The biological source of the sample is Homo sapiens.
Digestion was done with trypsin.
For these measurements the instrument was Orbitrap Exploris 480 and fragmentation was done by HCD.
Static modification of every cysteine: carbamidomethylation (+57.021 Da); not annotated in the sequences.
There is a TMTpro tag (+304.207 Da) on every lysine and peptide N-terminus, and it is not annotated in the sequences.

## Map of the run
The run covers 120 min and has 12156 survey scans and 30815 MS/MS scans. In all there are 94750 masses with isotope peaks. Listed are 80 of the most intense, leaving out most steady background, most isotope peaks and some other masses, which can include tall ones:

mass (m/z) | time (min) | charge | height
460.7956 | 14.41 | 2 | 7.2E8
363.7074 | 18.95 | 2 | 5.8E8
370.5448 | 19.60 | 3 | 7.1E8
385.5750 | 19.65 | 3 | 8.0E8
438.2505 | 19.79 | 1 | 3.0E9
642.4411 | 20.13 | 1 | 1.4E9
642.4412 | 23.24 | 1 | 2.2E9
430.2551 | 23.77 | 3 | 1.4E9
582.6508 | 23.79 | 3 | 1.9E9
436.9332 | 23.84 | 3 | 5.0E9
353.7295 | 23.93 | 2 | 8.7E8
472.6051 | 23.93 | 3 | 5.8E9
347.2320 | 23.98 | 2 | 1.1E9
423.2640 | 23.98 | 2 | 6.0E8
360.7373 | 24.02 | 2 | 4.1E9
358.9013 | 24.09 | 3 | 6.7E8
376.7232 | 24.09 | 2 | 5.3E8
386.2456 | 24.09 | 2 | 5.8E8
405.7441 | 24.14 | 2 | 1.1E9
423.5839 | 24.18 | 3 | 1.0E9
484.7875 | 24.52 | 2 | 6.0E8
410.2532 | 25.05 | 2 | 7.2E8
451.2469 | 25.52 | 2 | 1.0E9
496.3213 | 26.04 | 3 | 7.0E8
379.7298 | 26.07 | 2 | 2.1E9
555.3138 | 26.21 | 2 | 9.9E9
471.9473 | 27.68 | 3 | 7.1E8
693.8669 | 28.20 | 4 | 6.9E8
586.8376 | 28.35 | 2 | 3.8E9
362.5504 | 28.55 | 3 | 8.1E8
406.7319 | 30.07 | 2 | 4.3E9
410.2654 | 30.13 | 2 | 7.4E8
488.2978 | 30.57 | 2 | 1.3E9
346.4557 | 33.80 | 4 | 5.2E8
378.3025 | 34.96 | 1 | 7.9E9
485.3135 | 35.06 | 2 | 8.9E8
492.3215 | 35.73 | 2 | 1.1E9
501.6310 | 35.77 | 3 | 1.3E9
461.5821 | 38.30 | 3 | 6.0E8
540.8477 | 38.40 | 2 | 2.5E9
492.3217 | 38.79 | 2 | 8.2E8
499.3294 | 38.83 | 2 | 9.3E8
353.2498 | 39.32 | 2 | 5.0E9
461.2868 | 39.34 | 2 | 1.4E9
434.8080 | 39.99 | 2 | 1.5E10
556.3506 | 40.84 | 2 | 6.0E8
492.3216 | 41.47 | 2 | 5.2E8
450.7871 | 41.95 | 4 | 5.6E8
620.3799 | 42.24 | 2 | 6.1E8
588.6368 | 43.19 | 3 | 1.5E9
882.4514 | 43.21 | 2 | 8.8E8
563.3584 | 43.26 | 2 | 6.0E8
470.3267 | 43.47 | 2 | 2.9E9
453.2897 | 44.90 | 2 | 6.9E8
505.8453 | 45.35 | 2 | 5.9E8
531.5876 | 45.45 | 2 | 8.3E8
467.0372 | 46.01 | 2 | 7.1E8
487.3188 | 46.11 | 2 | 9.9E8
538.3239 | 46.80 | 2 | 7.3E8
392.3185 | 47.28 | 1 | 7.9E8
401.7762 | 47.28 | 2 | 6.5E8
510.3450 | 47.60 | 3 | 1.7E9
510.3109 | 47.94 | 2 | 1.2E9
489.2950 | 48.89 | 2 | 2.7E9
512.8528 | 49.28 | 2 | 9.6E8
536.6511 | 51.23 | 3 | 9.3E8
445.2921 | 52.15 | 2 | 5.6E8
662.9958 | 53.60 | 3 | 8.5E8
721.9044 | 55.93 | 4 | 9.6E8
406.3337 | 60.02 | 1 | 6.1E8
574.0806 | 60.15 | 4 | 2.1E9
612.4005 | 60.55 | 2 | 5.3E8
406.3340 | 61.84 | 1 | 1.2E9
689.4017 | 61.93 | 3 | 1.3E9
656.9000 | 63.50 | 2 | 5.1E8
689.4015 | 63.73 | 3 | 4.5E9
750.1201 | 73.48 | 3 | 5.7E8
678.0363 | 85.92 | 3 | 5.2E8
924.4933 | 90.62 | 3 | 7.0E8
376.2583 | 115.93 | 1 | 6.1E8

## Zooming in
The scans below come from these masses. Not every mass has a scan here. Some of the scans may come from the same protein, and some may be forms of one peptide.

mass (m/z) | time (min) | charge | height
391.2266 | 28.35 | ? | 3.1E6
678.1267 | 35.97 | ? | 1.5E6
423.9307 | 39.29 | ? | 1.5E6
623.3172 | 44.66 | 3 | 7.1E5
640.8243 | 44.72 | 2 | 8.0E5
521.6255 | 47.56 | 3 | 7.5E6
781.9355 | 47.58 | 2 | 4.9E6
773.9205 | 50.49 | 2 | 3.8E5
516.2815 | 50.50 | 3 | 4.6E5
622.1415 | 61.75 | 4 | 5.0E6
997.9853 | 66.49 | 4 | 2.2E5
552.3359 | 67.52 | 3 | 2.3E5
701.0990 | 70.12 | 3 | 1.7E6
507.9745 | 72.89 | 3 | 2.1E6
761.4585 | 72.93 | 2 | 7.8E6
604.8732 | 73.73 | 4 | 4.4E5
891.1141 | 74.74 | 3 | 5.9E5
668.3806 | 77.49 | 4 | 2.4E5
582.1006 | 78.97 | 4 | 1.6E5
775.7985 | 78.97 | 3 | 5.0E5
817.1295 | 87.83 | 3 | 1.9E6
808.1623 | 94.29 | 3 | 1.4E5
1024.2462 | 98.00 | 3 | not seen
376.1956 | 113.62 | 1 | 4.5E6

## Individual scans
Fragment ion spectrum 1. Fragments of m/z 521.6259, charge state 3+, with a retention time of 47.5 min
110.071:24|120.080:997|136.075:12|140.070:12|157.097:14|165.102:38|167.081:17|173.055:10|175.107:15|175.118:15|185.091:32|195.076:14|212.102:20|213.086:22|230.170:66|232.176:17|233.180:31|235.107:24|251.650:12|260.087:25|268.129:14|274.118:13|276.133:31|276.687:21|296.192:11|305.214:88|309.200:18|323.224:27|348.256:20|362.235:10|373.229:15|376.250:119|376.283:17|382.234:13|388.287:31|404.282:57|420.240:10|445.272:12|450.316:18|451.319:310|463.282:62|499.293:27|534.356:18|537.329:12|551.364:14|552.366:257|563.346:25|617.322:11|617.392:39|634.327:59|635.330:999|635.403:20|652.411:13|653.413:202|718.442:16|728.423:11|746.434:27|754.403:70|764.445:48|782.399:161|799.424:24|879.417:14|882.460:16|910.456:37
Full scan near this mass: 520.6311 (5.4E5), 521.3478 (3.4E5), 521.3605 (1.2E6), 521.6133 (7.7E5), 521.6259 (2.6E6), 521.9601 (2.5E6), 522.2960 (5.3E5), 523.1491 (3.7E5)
Candidate: ASGDFQTTK (0.99)
Peaks accounted for:
451.319 → y1
552.366 → y2
276.687 → y2^2
653.413 → y3
376.250 → b1
463.282 → b2
635.330 → b4
782.399 → b5
910.456 → b6
534.356 → y2-H2O
635.403 → y3-H2O
764.445 → y4-NH3
382.234 → y4-H2O^2
445.272 → b2-H2O
617.322 → b4-H2O
348.256 → a1
754.403 → a5
882.460 → a6
173.055 → internal GD
260.087 → internal SGD
276.133 → internal FQ
120.080 → immonium F
305.214 → intact tag

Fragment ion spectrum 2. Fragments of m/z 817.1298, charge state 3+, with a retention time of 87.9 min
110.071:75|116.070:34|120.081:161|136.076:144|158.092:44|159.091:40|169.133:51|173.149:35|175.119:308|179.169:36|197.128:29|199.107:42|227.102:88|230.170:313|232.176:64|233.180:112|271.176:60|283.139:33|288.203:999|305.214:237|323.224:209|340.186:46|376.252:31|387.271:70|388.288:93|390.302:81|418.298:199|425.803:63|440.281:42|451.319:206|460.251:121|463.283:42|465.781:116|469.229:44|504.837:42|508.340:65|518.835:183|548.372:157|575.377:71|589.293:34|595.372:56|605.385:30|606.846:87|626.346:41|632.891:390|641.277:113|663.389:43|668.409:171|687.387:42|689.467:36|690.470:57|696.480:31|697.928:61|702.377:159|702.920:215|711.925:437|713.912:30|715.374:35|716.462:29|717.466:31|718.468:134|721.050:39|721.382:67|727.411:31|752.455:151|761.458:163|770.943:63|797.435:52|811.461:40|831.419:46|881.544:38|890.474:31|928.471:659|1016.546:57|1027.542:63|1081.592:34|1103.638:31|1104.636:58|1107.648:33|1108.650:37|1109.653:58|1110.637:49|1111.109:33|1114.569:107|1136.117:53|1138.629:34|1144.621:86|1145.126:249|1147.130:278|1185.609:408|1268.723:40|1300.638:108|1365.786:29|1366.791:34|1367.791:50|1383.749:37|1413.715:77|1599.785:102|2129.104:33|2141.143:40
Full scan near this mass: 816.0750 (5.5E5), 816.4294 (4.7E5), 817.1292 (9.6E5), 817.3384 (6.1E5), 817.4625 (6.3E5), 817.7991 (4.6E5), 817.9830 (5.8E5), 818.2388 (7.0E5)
Candidate: LKGEIDASVPELEGDLR (0.99)
Peaks accounted for:
175.119 → y1
288.203 → y2
460.251 → y4
589.293 → y5
702.377 → y6
831.419 → y7
928.471 → y8
1027.542 → y9
1114.569 → y10
1185.609 → y11
1300.638 → y12
1413.715 → y13
1599.785 → y15
1016.546 → y16^2
418.298 → b1
425.803 → b2^2
518.835 → b4^2
575.377 → b5^2
632.891 → b6^2
668.409 → b7^2
711.925 → b8^2
761.458 → b9^2
1081.592 → b15^2
158.092 → y1-NH3
271.176 → y2-NH3
702.920 → b8-H2O^2
752.455 → b9-H2O^2
390.302 → a1
811.461 → p-NH3^3
169.133 → internal VP-CO
197.128 → internal VP
199.107 → internal PE-CO
227.102 → internal PE
340.186 → internal PEL
469.229 → internal PELE
641.277 → internal PELEGD
305.214 → intact tag

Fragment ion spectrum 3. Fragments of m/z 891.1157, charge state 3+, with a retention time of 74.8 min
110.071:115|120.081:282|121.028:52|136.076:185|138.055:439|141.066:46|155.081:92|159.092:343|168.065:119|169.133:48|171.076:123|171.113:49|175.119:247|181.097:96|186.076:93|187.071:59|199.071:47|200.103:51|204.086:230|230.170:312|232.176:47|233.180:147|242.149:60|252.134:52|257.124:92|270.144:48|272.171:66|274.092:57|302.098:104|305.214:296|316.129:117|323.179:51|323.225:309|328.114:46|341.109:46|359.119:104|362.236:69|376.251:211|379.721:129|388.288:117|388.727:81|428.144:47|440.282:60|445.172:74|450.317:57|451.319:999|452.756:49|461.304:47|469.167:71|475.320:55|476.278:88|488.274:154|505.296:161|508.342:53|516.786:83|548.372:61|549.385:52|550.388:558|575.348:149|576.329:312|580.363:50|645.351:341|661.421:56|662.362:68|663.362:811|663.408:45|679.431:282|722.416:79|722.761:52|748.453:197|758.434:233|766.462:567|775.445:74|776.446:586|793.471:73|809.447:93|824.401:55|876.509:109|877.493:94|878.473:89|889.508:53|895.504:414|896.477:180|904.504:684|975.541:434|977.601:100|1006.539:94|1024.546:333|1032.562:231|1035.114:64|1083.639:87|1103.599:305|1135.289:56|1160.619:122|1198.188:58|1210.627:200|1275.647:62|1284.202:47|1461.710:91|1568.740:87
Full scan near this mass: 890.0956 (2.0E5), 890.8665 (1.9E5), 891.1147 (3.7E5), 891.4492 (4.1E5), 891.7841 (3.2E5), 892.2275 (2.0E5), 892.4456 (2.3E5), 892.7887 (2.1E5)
Candidate: AEASIQAGAGDGEWEESEVK (0.99)
Peaks accounted for:
451.319 → y1
550.388 → y2
679.431 → y3
766.462 → y4
895.504 → y5
1024.546 → y6
1210.627 → y7
1568.740 → y11
376.251 → b1
505.296 → b2
576.329 → b3
663.362 → b4
776.446 → b5
904.504 → b6
975.541 → b7
1032.562 → b8
1103.599 → b9
1160.619 → b10
1275.647 → b11
1461.710 → b13
661.421 → y3-H2O
748.453 → y4-H2O
877.493 → y5-H2O
878.473 → y5-NH3
1006.539 → y6-H2O
645.351 → b4-H2O
758.434 → b5-H2O
876.509 → a6
187.071 → internal GE
200.103 → internal QA
242.149 → internal IQ
257.124 → internal QAG
302.098 → internal DGE
316.129 → internal EW
359.119 → internal GDGE
445.172 → internal EWE
159.092 → immonium W
305.214 → intact tag

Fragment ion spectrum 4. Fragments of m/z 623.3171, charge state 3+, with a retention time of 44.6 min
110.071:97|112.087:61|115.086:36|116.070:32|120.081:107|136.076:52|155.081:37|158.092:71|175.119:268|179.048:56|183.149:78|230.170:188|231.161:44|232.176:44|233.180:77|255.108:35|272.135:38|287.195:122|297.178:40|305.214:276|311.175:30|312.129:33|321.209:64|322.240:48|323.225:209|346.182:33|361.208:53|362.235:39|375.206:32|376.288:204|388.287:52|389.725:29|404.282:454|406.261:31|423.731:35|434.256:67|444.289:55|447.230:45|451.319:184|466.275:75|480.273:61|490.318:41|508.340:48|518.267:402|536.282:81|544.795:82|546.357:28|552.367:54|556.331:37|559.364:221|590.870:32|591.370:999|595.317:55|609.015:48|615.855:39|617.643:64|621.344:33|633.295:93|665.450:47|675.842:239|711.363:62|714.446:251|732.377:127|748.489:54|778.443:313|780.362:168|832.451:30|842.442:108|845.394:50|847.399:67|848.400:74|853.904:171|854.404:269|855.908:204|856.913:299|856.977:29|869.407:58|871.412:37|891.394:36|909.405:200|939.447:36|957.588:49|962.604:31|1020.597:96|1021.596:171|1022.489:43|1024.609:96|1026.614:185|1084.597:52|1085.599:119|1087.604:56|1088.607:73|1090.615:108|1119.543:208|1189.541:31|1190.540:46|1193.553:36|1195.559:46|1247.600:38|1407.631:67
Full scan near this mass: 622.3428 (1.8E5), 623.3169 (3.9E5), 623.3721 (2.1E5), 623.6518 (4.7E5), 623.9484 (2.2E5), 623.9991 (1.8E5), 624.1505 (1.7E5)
Candidate: RCQPIEFDATGNR (0.99)
Peaks accounted for:
175.119 → y1
346.182 → y3
447.230 → y4
518.267 → y5
633.295 → y6
780.362 → y7
909.405 → y8
1022.489 → y9
1119.543 → y10
1247.600 → y11
1407.631 → y12
231.161 → b1^2
621.344 → b2
311.175 → b2^2
375.206 → b3^2
423.731 → b4^2
480.273 → b5^2
544.795 → b6^2
675.842 → b8^2
711.363 → b9^2
158.092 → y1-NH3
272.135 → y2-NH3
891.394 → y8-H2O
732.377 → b3-NH3
536.282 → b6-NH3^2
617.643 → p-NH3^3
112.087 → immonium R-NH3
120.081 → immonium F
305.214 → intact tag

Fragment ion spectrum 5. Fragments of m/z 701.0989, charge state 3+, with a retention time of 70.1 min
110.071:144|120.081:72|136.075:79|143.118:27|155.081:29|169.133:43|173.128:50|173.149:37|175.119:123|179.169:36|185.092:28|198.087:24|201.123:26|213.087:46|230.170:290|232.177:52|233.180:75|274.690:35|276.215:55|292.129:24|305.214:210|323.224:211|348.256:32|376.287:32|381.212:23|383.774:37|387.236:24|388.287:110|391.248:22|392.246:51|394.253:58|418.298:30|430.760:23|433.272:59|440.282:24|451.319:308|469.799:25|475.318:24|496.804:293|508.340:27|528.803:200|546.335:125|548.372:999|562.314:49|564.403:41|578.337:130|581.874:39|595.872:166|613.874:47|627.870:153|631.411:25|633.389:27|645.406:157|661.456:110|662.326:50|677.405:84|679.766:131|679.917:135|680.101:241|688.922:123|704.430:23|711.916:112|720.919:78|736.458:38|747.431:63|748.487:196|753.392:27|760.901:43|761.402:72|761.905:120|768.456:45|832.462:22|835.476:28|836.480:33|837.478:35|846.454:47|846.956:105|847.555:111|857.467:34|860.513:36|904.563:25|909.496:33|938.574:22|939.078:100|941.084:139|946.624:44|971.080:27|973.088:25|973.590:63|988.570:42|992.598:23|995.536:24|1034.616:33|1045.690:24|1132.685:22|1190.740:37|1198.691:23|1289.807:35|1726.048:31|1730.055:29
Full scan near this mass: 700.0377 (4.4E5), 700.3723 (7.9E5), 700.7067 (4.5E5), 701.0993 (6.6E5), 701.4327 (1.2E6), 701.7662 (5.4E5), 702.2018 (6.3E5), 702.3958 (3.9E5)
Candidate: M[Oxidation]KGDVVVSLPK (0.99)
Peaks accounted for:
451.319 → y1
548.372 → y2
274.690 → y2^2
661.456 → y3
748.487 → y4
847.555 → y5
946.624 → y6
1045.690 → y7
528.803 → b4^2
578.337 → b5^2
627.870 → b6^2
677.405 → b7^2
720.919 → b8^2
992.598 → b4-CH4SO
1190.740 → b6-CH4SO
1289.807 → b7-CH4SO
711.916 → b8-H2O^2
768.456 → b9-H2O^2
679.766 → p-CH4SO^3
704.430 → internal KGDV
305.214 → intact tag
680.101 → p-CH4SO^3 iso1

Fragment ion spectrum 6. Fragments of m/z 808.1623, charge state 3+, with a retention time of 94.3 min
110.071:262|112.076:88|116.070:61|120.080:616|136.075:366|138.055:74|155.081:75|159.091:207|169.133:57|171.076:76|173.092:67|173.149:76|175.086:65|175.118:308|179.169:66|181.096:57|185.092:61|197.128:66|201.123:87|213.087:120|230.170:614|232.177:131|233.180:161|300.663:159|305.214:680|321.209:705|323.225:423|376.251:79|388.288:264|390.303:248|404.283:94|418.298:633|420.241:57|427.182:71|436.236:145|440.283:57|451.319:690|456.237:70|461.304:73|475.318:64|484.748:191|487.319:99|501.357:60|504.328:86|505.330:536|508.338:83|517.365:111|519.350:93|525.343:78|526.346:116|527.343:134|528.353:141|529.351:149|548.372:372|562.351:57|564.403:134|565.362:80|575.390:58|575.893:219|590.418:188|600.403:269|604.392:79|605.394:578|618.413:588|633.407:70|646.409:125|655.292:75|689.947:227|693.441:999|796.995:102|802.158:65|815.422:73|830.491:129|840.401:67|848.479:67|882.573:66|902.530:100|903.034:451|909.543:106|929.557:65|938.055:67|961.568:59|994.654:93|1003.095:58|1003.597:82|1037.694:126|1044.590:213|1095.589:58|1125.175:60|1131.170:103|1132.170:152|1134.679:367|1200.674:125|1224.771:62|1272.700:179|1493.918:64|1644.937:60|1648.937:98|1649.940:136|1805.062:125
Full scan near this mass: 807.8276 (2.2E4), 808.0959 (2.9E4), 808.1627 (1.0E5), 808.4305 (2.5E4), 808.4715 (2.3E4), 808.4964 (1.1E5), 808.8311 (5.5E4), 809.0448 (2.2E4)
Candidate: ISIPDVDLDLKGPK (0.99)
Peaks accounted for:
451.319 → y1
548.372 → y2
605.394 → y3
1037.694 → y4
519.350 → y4^2
575.893 → y5^2
633.407 → y6^2
689.947 → y7^2
1493.918 → y8
796.995 → y9^2
1805.062 → y11
903.034 → y11^2
1003.095 → y13^2
418.298 → b1
505.330 → b2
618.413 → b3
830.491 → b5
929.557 → b6
1044.590 → b7
1272.700 → b9
909.543 → b11^2
938.055 → b12^2
487.319 → b2-H2O
600.403 → b3-H2O
390.303 → a1
590.418 → a3
802.158 → p-H2O^3
427.182 → internal PDVD
655.292 → internal PDVDLD
305.214 → intact tag
1003.597 → y13^2 iso1

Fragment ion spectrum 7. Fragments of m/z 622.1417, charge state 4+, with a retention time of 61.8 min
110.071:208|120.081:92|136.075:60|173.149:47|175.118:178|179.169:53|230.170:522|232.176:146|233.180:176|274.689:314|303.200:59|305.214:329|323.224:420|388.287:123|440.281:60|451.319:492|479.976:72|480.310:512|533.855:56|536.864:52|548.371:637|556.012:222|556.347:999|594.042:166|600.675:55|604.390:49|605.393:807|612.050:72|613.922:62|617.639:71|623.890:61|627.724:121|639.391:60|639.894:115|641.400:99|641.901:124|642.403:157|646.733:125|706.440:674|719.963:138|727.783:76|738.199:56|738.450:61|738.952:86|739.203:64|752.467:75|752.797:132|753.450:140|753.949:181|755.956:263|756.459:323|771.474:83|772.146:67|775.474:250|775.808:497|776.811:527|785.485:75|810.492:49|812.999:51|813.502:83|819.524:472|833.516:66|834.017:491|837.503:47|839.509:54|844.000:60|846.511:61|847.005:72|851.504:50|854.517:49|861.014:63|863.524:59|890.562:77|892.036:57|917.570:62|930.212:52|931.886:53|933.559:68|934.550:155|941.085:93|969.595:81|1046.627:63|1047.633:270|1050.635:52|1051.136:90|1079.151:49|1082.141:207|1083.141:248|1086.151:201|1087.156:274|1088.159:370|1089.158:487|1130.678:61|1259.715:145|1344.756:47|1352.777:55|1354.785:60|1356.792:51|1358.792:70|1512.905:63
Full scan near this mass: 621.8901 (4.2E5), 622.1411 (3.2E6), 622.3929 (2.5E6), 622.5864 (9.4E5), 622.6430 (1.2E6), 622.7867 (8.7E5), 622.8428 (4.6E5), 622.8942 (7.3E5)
Candidate: GKKPDIDITGPK (0.99)
Peaks accounted for:
451.319 → y1
548.371 → y2
274.689 → y2^2
605.393 → y3
303.200 → y3^2
706.440 → y4
819.524 → y5
934.550 → y6
1047.633 → y7
1259.715 → y9
846.511 → y10^2
613.922 → b3^2
719.963 → b5^2
480.310 → b5^3
834.017 → b7^2
556.347 → b7^3
890.562 → b8^2
594.042 → b8^3
941.085 → b9^2
627.724 → b9^3
969.595 → b10^2
646.733 → b10^3
837.503 → y10-H2O^2
617.639 → p-H2O^4
305.214 → intact tag
847.005 → y10^2 iso1

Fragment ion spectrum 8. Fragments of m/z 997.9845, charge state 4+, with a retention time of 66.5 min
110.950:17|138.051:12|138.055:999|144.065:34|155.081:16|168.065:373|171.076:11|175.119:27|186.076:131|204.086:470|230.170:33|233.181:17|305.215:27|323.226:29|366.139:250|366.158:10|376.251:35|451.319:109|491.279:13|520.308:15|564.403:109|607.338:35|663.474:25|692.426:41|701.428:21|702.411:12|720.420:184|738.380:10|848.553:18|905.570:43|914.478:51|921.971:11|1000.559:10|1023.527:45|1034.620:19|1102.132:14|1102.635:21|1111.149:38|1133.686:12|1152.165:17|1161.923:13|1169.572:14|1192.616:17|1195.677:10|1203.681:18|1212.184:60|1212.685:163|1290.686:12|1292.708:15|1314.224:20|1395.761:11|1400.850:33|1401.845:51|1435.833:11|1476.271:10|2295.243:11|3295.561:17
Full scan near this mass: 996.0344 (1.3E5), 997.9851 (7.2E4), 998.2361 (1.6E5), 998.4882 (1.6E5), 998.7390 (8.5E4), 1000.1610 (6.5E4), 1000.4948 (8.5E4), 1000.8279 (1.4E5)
Candidate: unidentified

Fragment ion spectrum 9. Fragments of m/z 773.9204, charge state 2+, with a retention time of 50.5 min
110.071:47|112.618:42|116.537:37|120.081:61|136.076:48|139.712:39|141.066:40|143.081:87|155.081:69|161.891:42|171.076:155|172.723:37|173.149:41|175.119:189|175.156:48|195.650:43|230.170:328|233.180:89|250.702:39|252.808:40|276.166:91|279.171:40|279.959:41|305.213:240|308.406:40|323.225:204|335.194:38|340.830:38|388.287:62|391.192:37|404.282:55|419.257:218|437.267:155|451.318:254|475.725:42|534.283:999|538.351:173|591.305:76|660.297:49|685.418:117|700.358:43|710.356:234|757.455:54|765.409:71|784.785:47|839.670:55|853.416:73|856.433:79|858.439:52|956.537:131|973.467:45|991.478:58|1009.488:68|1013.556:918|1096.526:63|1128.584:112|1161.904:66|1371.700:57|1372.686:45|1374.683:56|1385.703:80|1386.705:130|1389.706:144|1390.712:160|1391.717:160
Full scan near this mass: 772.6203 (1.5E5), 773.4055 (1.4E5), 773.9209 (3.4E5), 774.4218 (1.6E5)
Candidate: NN[Deamidated]GPSSFSK (0.99)
Peaks accounted for:
451.318 → y1
538.351 → y2
685.418 → y3
956.537 → y6
1013.556 → y7
1128.584 → y8
419.257 → b1
534.283 → b2
591.305 → b3
1009.488 → b7
1096.526 → b8
991.478 → b7-H2O
765.409 → p-NH3^2
155.081 → internal GP
120.081 → immonium F
305.213 → intact tag

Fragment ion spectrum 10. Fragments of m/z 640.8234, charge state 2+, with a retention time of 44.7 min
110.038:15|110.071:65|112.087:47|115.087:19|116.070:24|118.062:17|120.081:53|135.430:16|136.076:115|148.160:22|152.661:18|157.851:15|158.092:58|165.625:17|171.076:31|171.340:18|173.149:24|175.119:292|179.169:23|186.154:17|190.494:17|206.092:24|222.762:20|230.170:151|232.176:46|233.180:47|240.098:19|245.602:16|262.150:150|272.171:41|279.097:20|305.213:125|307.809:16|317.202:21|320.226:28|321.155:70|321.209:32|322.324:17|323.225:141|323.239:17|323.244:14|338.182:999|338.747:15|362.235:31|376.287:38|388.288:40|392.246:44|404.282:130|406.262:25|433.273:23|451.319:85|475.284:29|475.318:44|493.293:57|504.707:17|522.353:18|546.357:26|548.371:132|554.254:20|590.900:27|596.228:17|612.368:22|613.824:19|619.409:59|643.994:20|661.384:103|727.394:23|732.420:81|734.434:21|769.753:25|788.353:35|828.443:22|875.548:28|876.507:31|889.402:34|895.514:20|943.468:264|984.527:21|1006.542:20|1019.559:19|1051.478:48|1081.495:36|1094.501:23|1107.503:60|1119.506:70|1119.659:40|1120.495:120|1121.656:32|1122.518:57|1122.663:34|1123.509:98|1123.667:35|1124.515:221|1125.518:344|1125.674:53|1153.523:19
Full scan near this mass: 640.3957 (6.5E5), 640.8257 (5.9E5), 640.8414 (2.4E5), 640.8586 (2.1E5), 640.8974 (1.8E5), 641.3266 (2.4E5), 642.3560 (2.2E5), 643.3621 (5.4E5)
Candidate: STFSTN[Deamidated]YR (0.99)
Peaks accounted for:
175.119 → y1
338.182 → y2
554.254 → y4
788.353 → y6
889.402 → y7
392.246 → b1
493.293 → b2
727.394 → b4
828.443 → b5
943.468 → b6
158.092 → y1-NH3
321.155 → y2-NH3
475.284 → b2-H2O
612.368 → a3
112.087 → immonium R-NH3
120.081 → immonium F
136.076 → immonium Y
305.213 → intact tag

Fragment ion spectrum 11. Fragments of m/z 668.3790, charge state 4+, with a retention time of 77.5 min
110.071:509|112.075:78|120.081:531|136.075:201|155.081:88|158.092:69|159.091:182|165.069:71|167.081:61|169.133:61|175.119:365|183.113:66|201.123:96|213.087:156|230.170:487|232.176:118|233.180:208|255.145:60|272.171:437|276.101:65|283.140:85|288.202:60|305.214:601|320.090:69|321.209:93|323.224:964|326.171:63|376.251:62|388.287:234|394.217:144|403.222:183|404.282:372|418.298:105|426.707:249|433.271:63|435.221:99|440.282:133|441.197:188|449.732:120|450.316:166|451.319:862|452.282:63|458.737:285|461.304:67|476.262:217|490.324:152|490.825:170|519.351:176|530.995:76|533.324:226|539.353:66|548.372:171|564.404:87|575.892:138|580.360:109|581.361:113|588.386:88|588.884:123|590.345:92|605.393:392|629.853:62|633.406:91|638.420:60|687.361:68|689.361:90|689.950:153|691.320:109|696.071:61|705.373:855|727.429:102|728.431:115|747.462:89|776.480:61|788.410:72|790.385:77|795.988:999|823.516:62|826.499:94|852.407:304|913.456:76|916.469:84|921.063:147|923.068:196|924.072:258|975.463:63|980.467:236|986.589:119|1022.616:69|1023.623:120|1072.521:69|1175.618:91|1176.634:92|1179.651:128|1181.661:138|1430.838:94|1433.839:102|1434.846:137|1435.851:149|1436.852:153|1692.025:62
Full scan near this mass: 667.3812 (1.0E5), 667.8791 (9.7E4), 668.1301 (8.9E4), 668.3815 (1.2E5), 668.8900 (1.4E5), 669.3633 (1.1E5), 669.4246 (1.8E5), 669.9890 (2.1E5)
Candidate: VEGDM[Oxidation]QVPDLDIKGPK picked at isotope +1 (0.99)
Peaks accounted for:
451.319 → y1
548.372 → y2
605.393 → y3
519.351 → y4^2
575.892 → y5^2
633.406 → y6^2
689.950 → y7^2
747.462 → y8^2
795.988 → y9^2
530.995 → y9^3
404.282 → b1
533.324 → b2
590.345 → b3
705.373 → b4
852.407 → b5
980.467 → b6
687.361 → b4-H2O
788.410 → b5-CH4SO
916.469 → b6-CH4SO
320.090 → internal GDM[Oxidation]
326.171 → internal PDL
441.197 → internal PDLD
305.214 → intact tag

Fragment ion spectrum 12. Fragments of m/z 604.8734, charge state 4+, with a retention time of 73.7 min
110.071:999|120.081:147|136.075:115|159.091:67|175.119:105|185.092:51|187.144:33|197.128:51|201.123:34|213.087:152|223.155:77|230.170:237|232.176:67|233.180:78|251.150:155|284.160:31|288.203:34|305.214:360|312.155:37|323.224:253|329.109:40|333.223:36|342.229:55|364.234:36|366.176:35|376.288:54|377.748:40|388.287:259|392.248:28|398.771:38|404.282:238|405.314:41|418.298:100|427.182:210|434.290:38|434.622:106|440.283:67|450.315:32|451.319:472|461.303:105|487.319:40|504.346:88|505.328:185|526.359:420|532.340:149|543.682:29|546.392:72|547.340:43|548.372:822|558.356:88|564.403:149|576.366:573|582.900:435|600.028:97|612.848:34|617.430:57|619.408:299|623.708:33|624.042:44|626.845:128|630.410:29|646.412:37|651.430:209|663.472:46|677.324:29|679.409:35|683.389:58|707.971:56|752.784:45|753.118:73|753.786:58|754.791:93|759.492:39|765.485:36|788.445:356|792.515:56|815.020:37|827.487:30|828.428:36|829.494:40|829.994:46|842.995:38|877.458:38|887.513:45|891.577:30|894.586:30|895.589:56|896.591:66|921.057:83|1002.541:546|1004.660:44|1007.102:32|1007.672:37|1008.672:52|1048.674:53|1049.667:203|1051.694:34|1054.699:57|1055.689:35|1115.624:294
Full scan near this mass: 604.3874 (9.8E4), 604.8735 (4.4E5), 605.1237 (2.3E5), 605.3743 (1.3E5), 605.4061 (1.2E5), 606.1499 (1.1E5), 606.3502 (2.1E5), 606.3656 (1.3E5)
Candidate: VTAPDVDLHLKAPK (0.99)
Peaks accounted for:
451.319 → y1
548.372 → y2
619.408 → y3
526.359 → y4^2
582.900 → y5^2
651.430 → y6^2
434.622 → y6^3
707.971 → y7^2
765.485 → y8^2
815.020 → y9^2
543.682 → y9^3
921.057 → y11^2
1007.102 → y13^2
404.282 → b1
505.328 → b2
576.366 → b3
788.445 → b5
887.513 → b6
1002.541 → b7
1115.624 → b8
626.845 → b9^2
683.389 → b10^2
600.028 → b11^3
623.708 → b12^3
434.290 → y1-NH3
487.319 → b2-H2O
558.356 → b3-H2O
376.288 → a1
185.092 → internal PD-CO
213.087 → internal PD
223.155 → internal LH-CO
251.150 → internal LH
312.155 → internal PDV
364.234 → internal LHL
366.176 → internal DLH
427.182 → internal PDVD
504.346 → internal KA
546.392 → internal LK
617.430 → internal LKA
677.324 → internal PDVDLH
110.071 → immonium H
305.214 → intact tag
624.042 → b12^3 iso1

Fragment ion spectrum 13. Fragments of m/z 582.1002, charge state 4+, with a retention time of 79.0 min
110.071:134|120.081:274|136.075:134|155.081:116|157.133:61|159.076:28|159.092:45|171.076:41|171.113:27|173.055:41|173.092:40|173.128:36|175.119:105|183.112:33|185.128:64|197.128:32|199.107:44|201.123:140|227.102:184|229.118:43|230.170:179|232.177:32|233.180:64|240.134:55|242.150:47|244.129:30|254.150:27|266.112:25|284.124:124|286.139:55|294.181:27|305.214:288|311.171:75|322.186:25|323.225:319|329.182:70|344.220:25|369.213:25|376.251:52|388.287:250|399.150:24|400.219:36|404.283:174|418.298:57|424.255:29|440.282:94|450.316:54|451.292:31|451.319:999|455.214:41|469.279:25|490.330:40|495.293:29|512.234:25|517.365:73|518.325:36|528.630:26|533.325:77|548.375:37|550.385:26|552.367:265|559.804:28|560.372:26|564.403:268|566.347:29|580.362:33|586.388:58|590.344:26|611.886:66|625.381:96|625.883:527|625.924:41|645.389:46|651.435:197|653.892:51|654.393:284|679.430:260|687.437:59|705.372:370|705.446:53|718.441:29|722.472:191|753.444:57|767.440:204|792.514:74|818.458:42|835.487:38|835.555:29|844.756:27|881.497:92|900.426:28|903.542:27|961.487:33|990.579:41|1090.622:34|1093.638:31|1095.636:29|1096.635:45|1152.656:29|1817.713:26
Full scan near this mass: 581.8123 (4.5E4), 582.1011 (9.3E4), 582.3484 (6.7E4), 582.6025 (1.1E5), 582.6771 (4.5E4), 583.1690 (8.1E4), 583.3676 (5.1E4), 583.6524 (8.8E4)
Candidate: VEGDLKGPEIDIK (0.99)
Peaks accounted for:
451.319 → y1
564.403 → y2
679.430 → y3
792.514 → y4
404.283 → b1
533.325 → b2
590.344 → b3
705.372 → b4
818.458 → b5
625.883 → b6^2
654.393 → b7^2
767.440 → b9^2
881.497 → b11^2
903.542 → y5-H2O
645.389 → b7-H2O^2
266.112 → internal GPE-H2O
284.124 → internal GPE
286.139 → internal GDL
455.214 → internal PEID
718.441 → internal GDLK
305.214 → intact tag

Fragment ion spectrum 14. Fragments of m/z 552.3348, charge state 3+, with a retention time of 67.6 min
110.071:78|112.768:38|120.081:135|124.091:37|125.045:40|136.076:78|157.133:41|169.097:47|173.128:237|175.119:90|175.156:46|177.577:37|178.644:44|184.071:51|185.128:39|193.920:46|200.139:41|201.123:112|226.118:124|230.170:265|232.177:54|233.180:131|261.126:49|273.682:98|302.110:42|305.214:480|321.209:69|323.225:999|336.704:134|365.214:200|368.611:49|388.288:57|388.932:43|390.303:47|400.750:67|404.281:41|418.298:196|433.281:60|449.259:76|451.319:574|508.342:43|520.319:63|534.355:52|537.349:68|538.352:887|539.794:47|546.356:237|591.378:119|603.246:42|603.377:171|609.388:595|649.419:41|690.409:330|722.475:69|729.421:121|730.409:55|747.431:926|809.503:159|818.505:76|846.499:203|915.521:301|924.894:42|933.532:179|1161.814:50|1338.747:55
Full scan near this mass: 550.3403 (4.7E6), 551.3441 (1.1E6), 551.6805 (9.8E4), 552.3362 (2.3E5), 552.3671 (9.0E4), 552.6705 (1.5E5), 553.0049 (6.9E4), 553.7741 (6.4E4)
Candidate: LQGSGVSLASK (0.99)
Peaks accounted for:
451.319 → y1
538.352 → y2
609.388 → y3
722.475 → y4
809.503 → y5
418.298 → b1
546.356 → b2
603.377 → b3
690.409 → b4
747.431 → b5
846.499 → b6
933.532 → b7
591.378 → y3-H2O
729.421 → b5-H2O
730.409 → b5-NH3
915.521 → b7-H2O
390.303 → a1
818.505 → a6
157.133 → internal LA-CO
173.128 → internal SL-CO
185.128 → internal LA
201.123 → internal SL
305.214 → intact tag

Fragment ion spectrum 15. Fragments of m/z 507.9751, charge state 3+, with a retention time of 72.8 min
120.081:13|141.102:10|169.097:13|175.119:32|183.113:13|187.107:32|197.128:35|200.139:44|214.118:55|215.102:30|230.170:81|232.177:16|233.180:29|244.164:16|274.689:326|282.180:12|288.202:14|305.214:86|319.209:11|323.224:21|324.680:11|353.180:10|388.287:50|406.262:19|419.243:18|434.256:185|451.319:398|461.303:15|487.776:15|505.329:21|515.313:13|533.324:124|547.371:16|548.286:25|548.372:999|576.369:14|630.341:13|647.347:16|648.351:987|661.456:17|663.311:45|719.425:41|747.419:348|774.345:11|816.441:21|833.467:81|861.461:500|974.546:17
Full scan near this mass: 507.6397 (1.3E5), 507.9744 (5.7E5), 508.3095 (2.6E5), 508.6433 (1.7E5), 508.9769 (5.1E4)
Candidate: EVDVNLPK (0.99)
Peaks accounted for:
451.319 → y1
548.372 → y2
274.689 → y2^2
661.456 → y3
434.256 → b1
533.324 → b2
648.351 → b3
747.419 → b4
861.461 → b5
974.546 → b6
515.313 → b2-H2O
630.341 → b3-H2O
406.262 → a1
505.329 → a2
719.425 → a4
833.467 → a5
187.107 → internal VD-CO
214.118 → internal VN
215.102 → internal VD
305.214 → intact tag

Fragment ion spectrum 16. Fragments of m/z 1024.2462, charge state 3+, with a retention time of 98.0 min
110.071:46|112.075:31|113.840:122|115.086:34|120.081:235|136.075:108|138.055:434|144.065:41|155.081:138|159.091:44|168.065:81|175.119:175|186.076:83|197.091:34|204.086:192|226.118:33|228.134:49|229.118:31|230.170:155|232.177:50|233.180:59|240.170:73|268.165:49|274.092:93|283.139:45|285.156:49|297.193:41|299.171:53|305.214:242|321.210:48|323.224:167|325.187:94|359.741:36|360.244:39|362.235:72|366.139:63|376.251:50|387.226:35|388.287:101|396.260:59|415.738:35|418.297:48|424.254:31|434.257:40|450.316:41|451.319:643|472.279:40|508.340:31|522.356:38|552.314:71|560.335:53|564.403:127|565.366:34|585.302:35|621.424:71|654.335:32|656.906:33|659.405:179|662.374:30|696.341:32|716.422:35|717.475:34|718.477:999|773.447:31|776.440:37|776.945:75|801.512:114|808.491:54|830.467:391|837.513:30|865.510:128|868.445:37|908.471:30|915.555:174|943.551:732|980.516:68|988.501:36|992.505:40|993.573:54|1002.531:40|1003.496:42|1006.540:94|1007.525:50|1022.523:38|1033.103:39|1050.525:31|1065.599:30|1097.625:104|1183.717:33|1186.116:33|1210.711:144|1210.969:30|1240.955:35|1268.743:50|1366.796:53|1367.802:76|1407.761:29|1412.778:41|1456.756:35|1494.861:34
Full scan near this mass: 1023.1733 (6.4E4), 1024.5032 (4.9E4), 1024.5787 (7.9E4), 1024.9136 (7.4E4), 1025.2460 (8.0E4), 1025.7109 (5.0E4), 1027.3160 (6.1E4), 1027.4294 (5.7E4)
Candidate: GPTVGGGLPGIGVQGLEGNLQM[Oxidation]PGIK (0.99)
Peaks accounted for:
451.319 → y1
564.403 → y2
621.424 → y3
718.477 → y4
359.741 → y4^2
865.510 → y5
993.573 → y6
362.235 → b1
560.335 → b3
659.405 → b4
716.422 → b5
773.447 → b6
830.467 → b7
943.551 → b8
1097.625 → b10
1210.711 → b11
1366.796 → b13
1494.861 → b14
801.512 → y5-CH4SO
915.555 → a8
155.081 → internal PG
228.134 → internal VQ
268.165 → internal GLP
285.156 → internal GVQ
299.171 → internal QGL
325.187 → internal GGLP
424.254 → internal PGIGV
552.314 → internal PGIGVQ
305.214 → intact tag
1367.802 → b13 iso1

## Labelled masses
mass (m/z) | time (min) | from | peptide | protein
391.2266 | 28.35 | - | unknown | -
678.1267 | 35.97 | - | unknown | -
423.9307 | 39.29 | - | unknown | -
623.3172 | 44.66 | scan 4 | RCQPIEFDATGNR | ITGAV
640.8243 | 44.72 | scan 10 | STFSTN[Deamidated]YR | KRT18 (or a close relative)
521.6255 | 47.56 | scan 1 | ASGDFQTTK | ITGAV
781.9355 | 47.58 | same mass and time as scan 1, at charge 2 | ASGDFQTTK | ITGAV
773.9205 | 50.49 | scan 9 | NN[Deamidated]GPSSFSK | ITGAV
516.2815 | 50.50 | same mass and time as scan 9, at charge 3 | NN[Deamidated]GPSSFSK | ITGAV
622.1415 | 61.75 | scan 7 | GKKPDIDITGPK | AHNAK
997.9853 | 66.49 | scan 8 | unknown | -
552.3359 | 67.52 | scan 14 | LQGSGVSLASK | AHNAK
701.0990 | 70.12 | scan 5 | M[Oxidation]KGDVVVSLPK | AHNAK
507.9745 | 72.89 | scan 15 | EVDVNLPK | AHNAK
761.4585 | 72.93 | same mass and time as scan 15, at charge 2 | EVDVNLPK | AHNAK
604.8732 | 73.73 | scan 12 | VTAPDVDLHLKAPK | AHNAK
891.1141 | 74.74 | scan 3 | AEASIQAGAGDGEWEESEVK | AHNAK
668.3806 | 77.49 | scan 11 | VEGDM[Oxidation]QVPDLDIKGPK picked at isotope +1 | AHNAK
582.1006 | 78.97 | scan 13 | VEGDLKGPEIDIK | AHNAK
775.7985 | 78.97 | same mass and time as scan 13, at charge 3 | VEGDLKGPEIDIK | AHNAK
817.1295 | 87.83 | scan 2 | LKGEIDASVPELEGDLR | AHNAK
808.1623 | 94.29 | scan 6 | ISIPDVDLDLKGPK | AHNAK
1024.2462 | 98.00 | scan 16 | GPTVGGGLPGIGVQGLEGNLQM[Oxidation]PGIK | AHNAK
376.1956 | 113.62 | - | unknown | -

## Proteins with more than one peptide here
- Scans 1, 4 and 9: 3 peptides of Integrin alpha-V (ITGAV, P06756). These scans cover residues 96-108, 352-360 and 814-822 of its 1048 residues.
- Scans 2, 3, 5, 6, 7, 11, 12, 13, 14, 15 and 16: 11 peptides of Neuroblast differentiation-associated protein AHNAK (AHNAK, Q09666). These scans cover residues 768-775, 1795-1811, 3373-3384, 3685-3695, 3898-3913, 4410-4422, 4849-4862, 4916-4929, 5473-5498, 5687-5706 and 5848-5858 of its 5890 residues.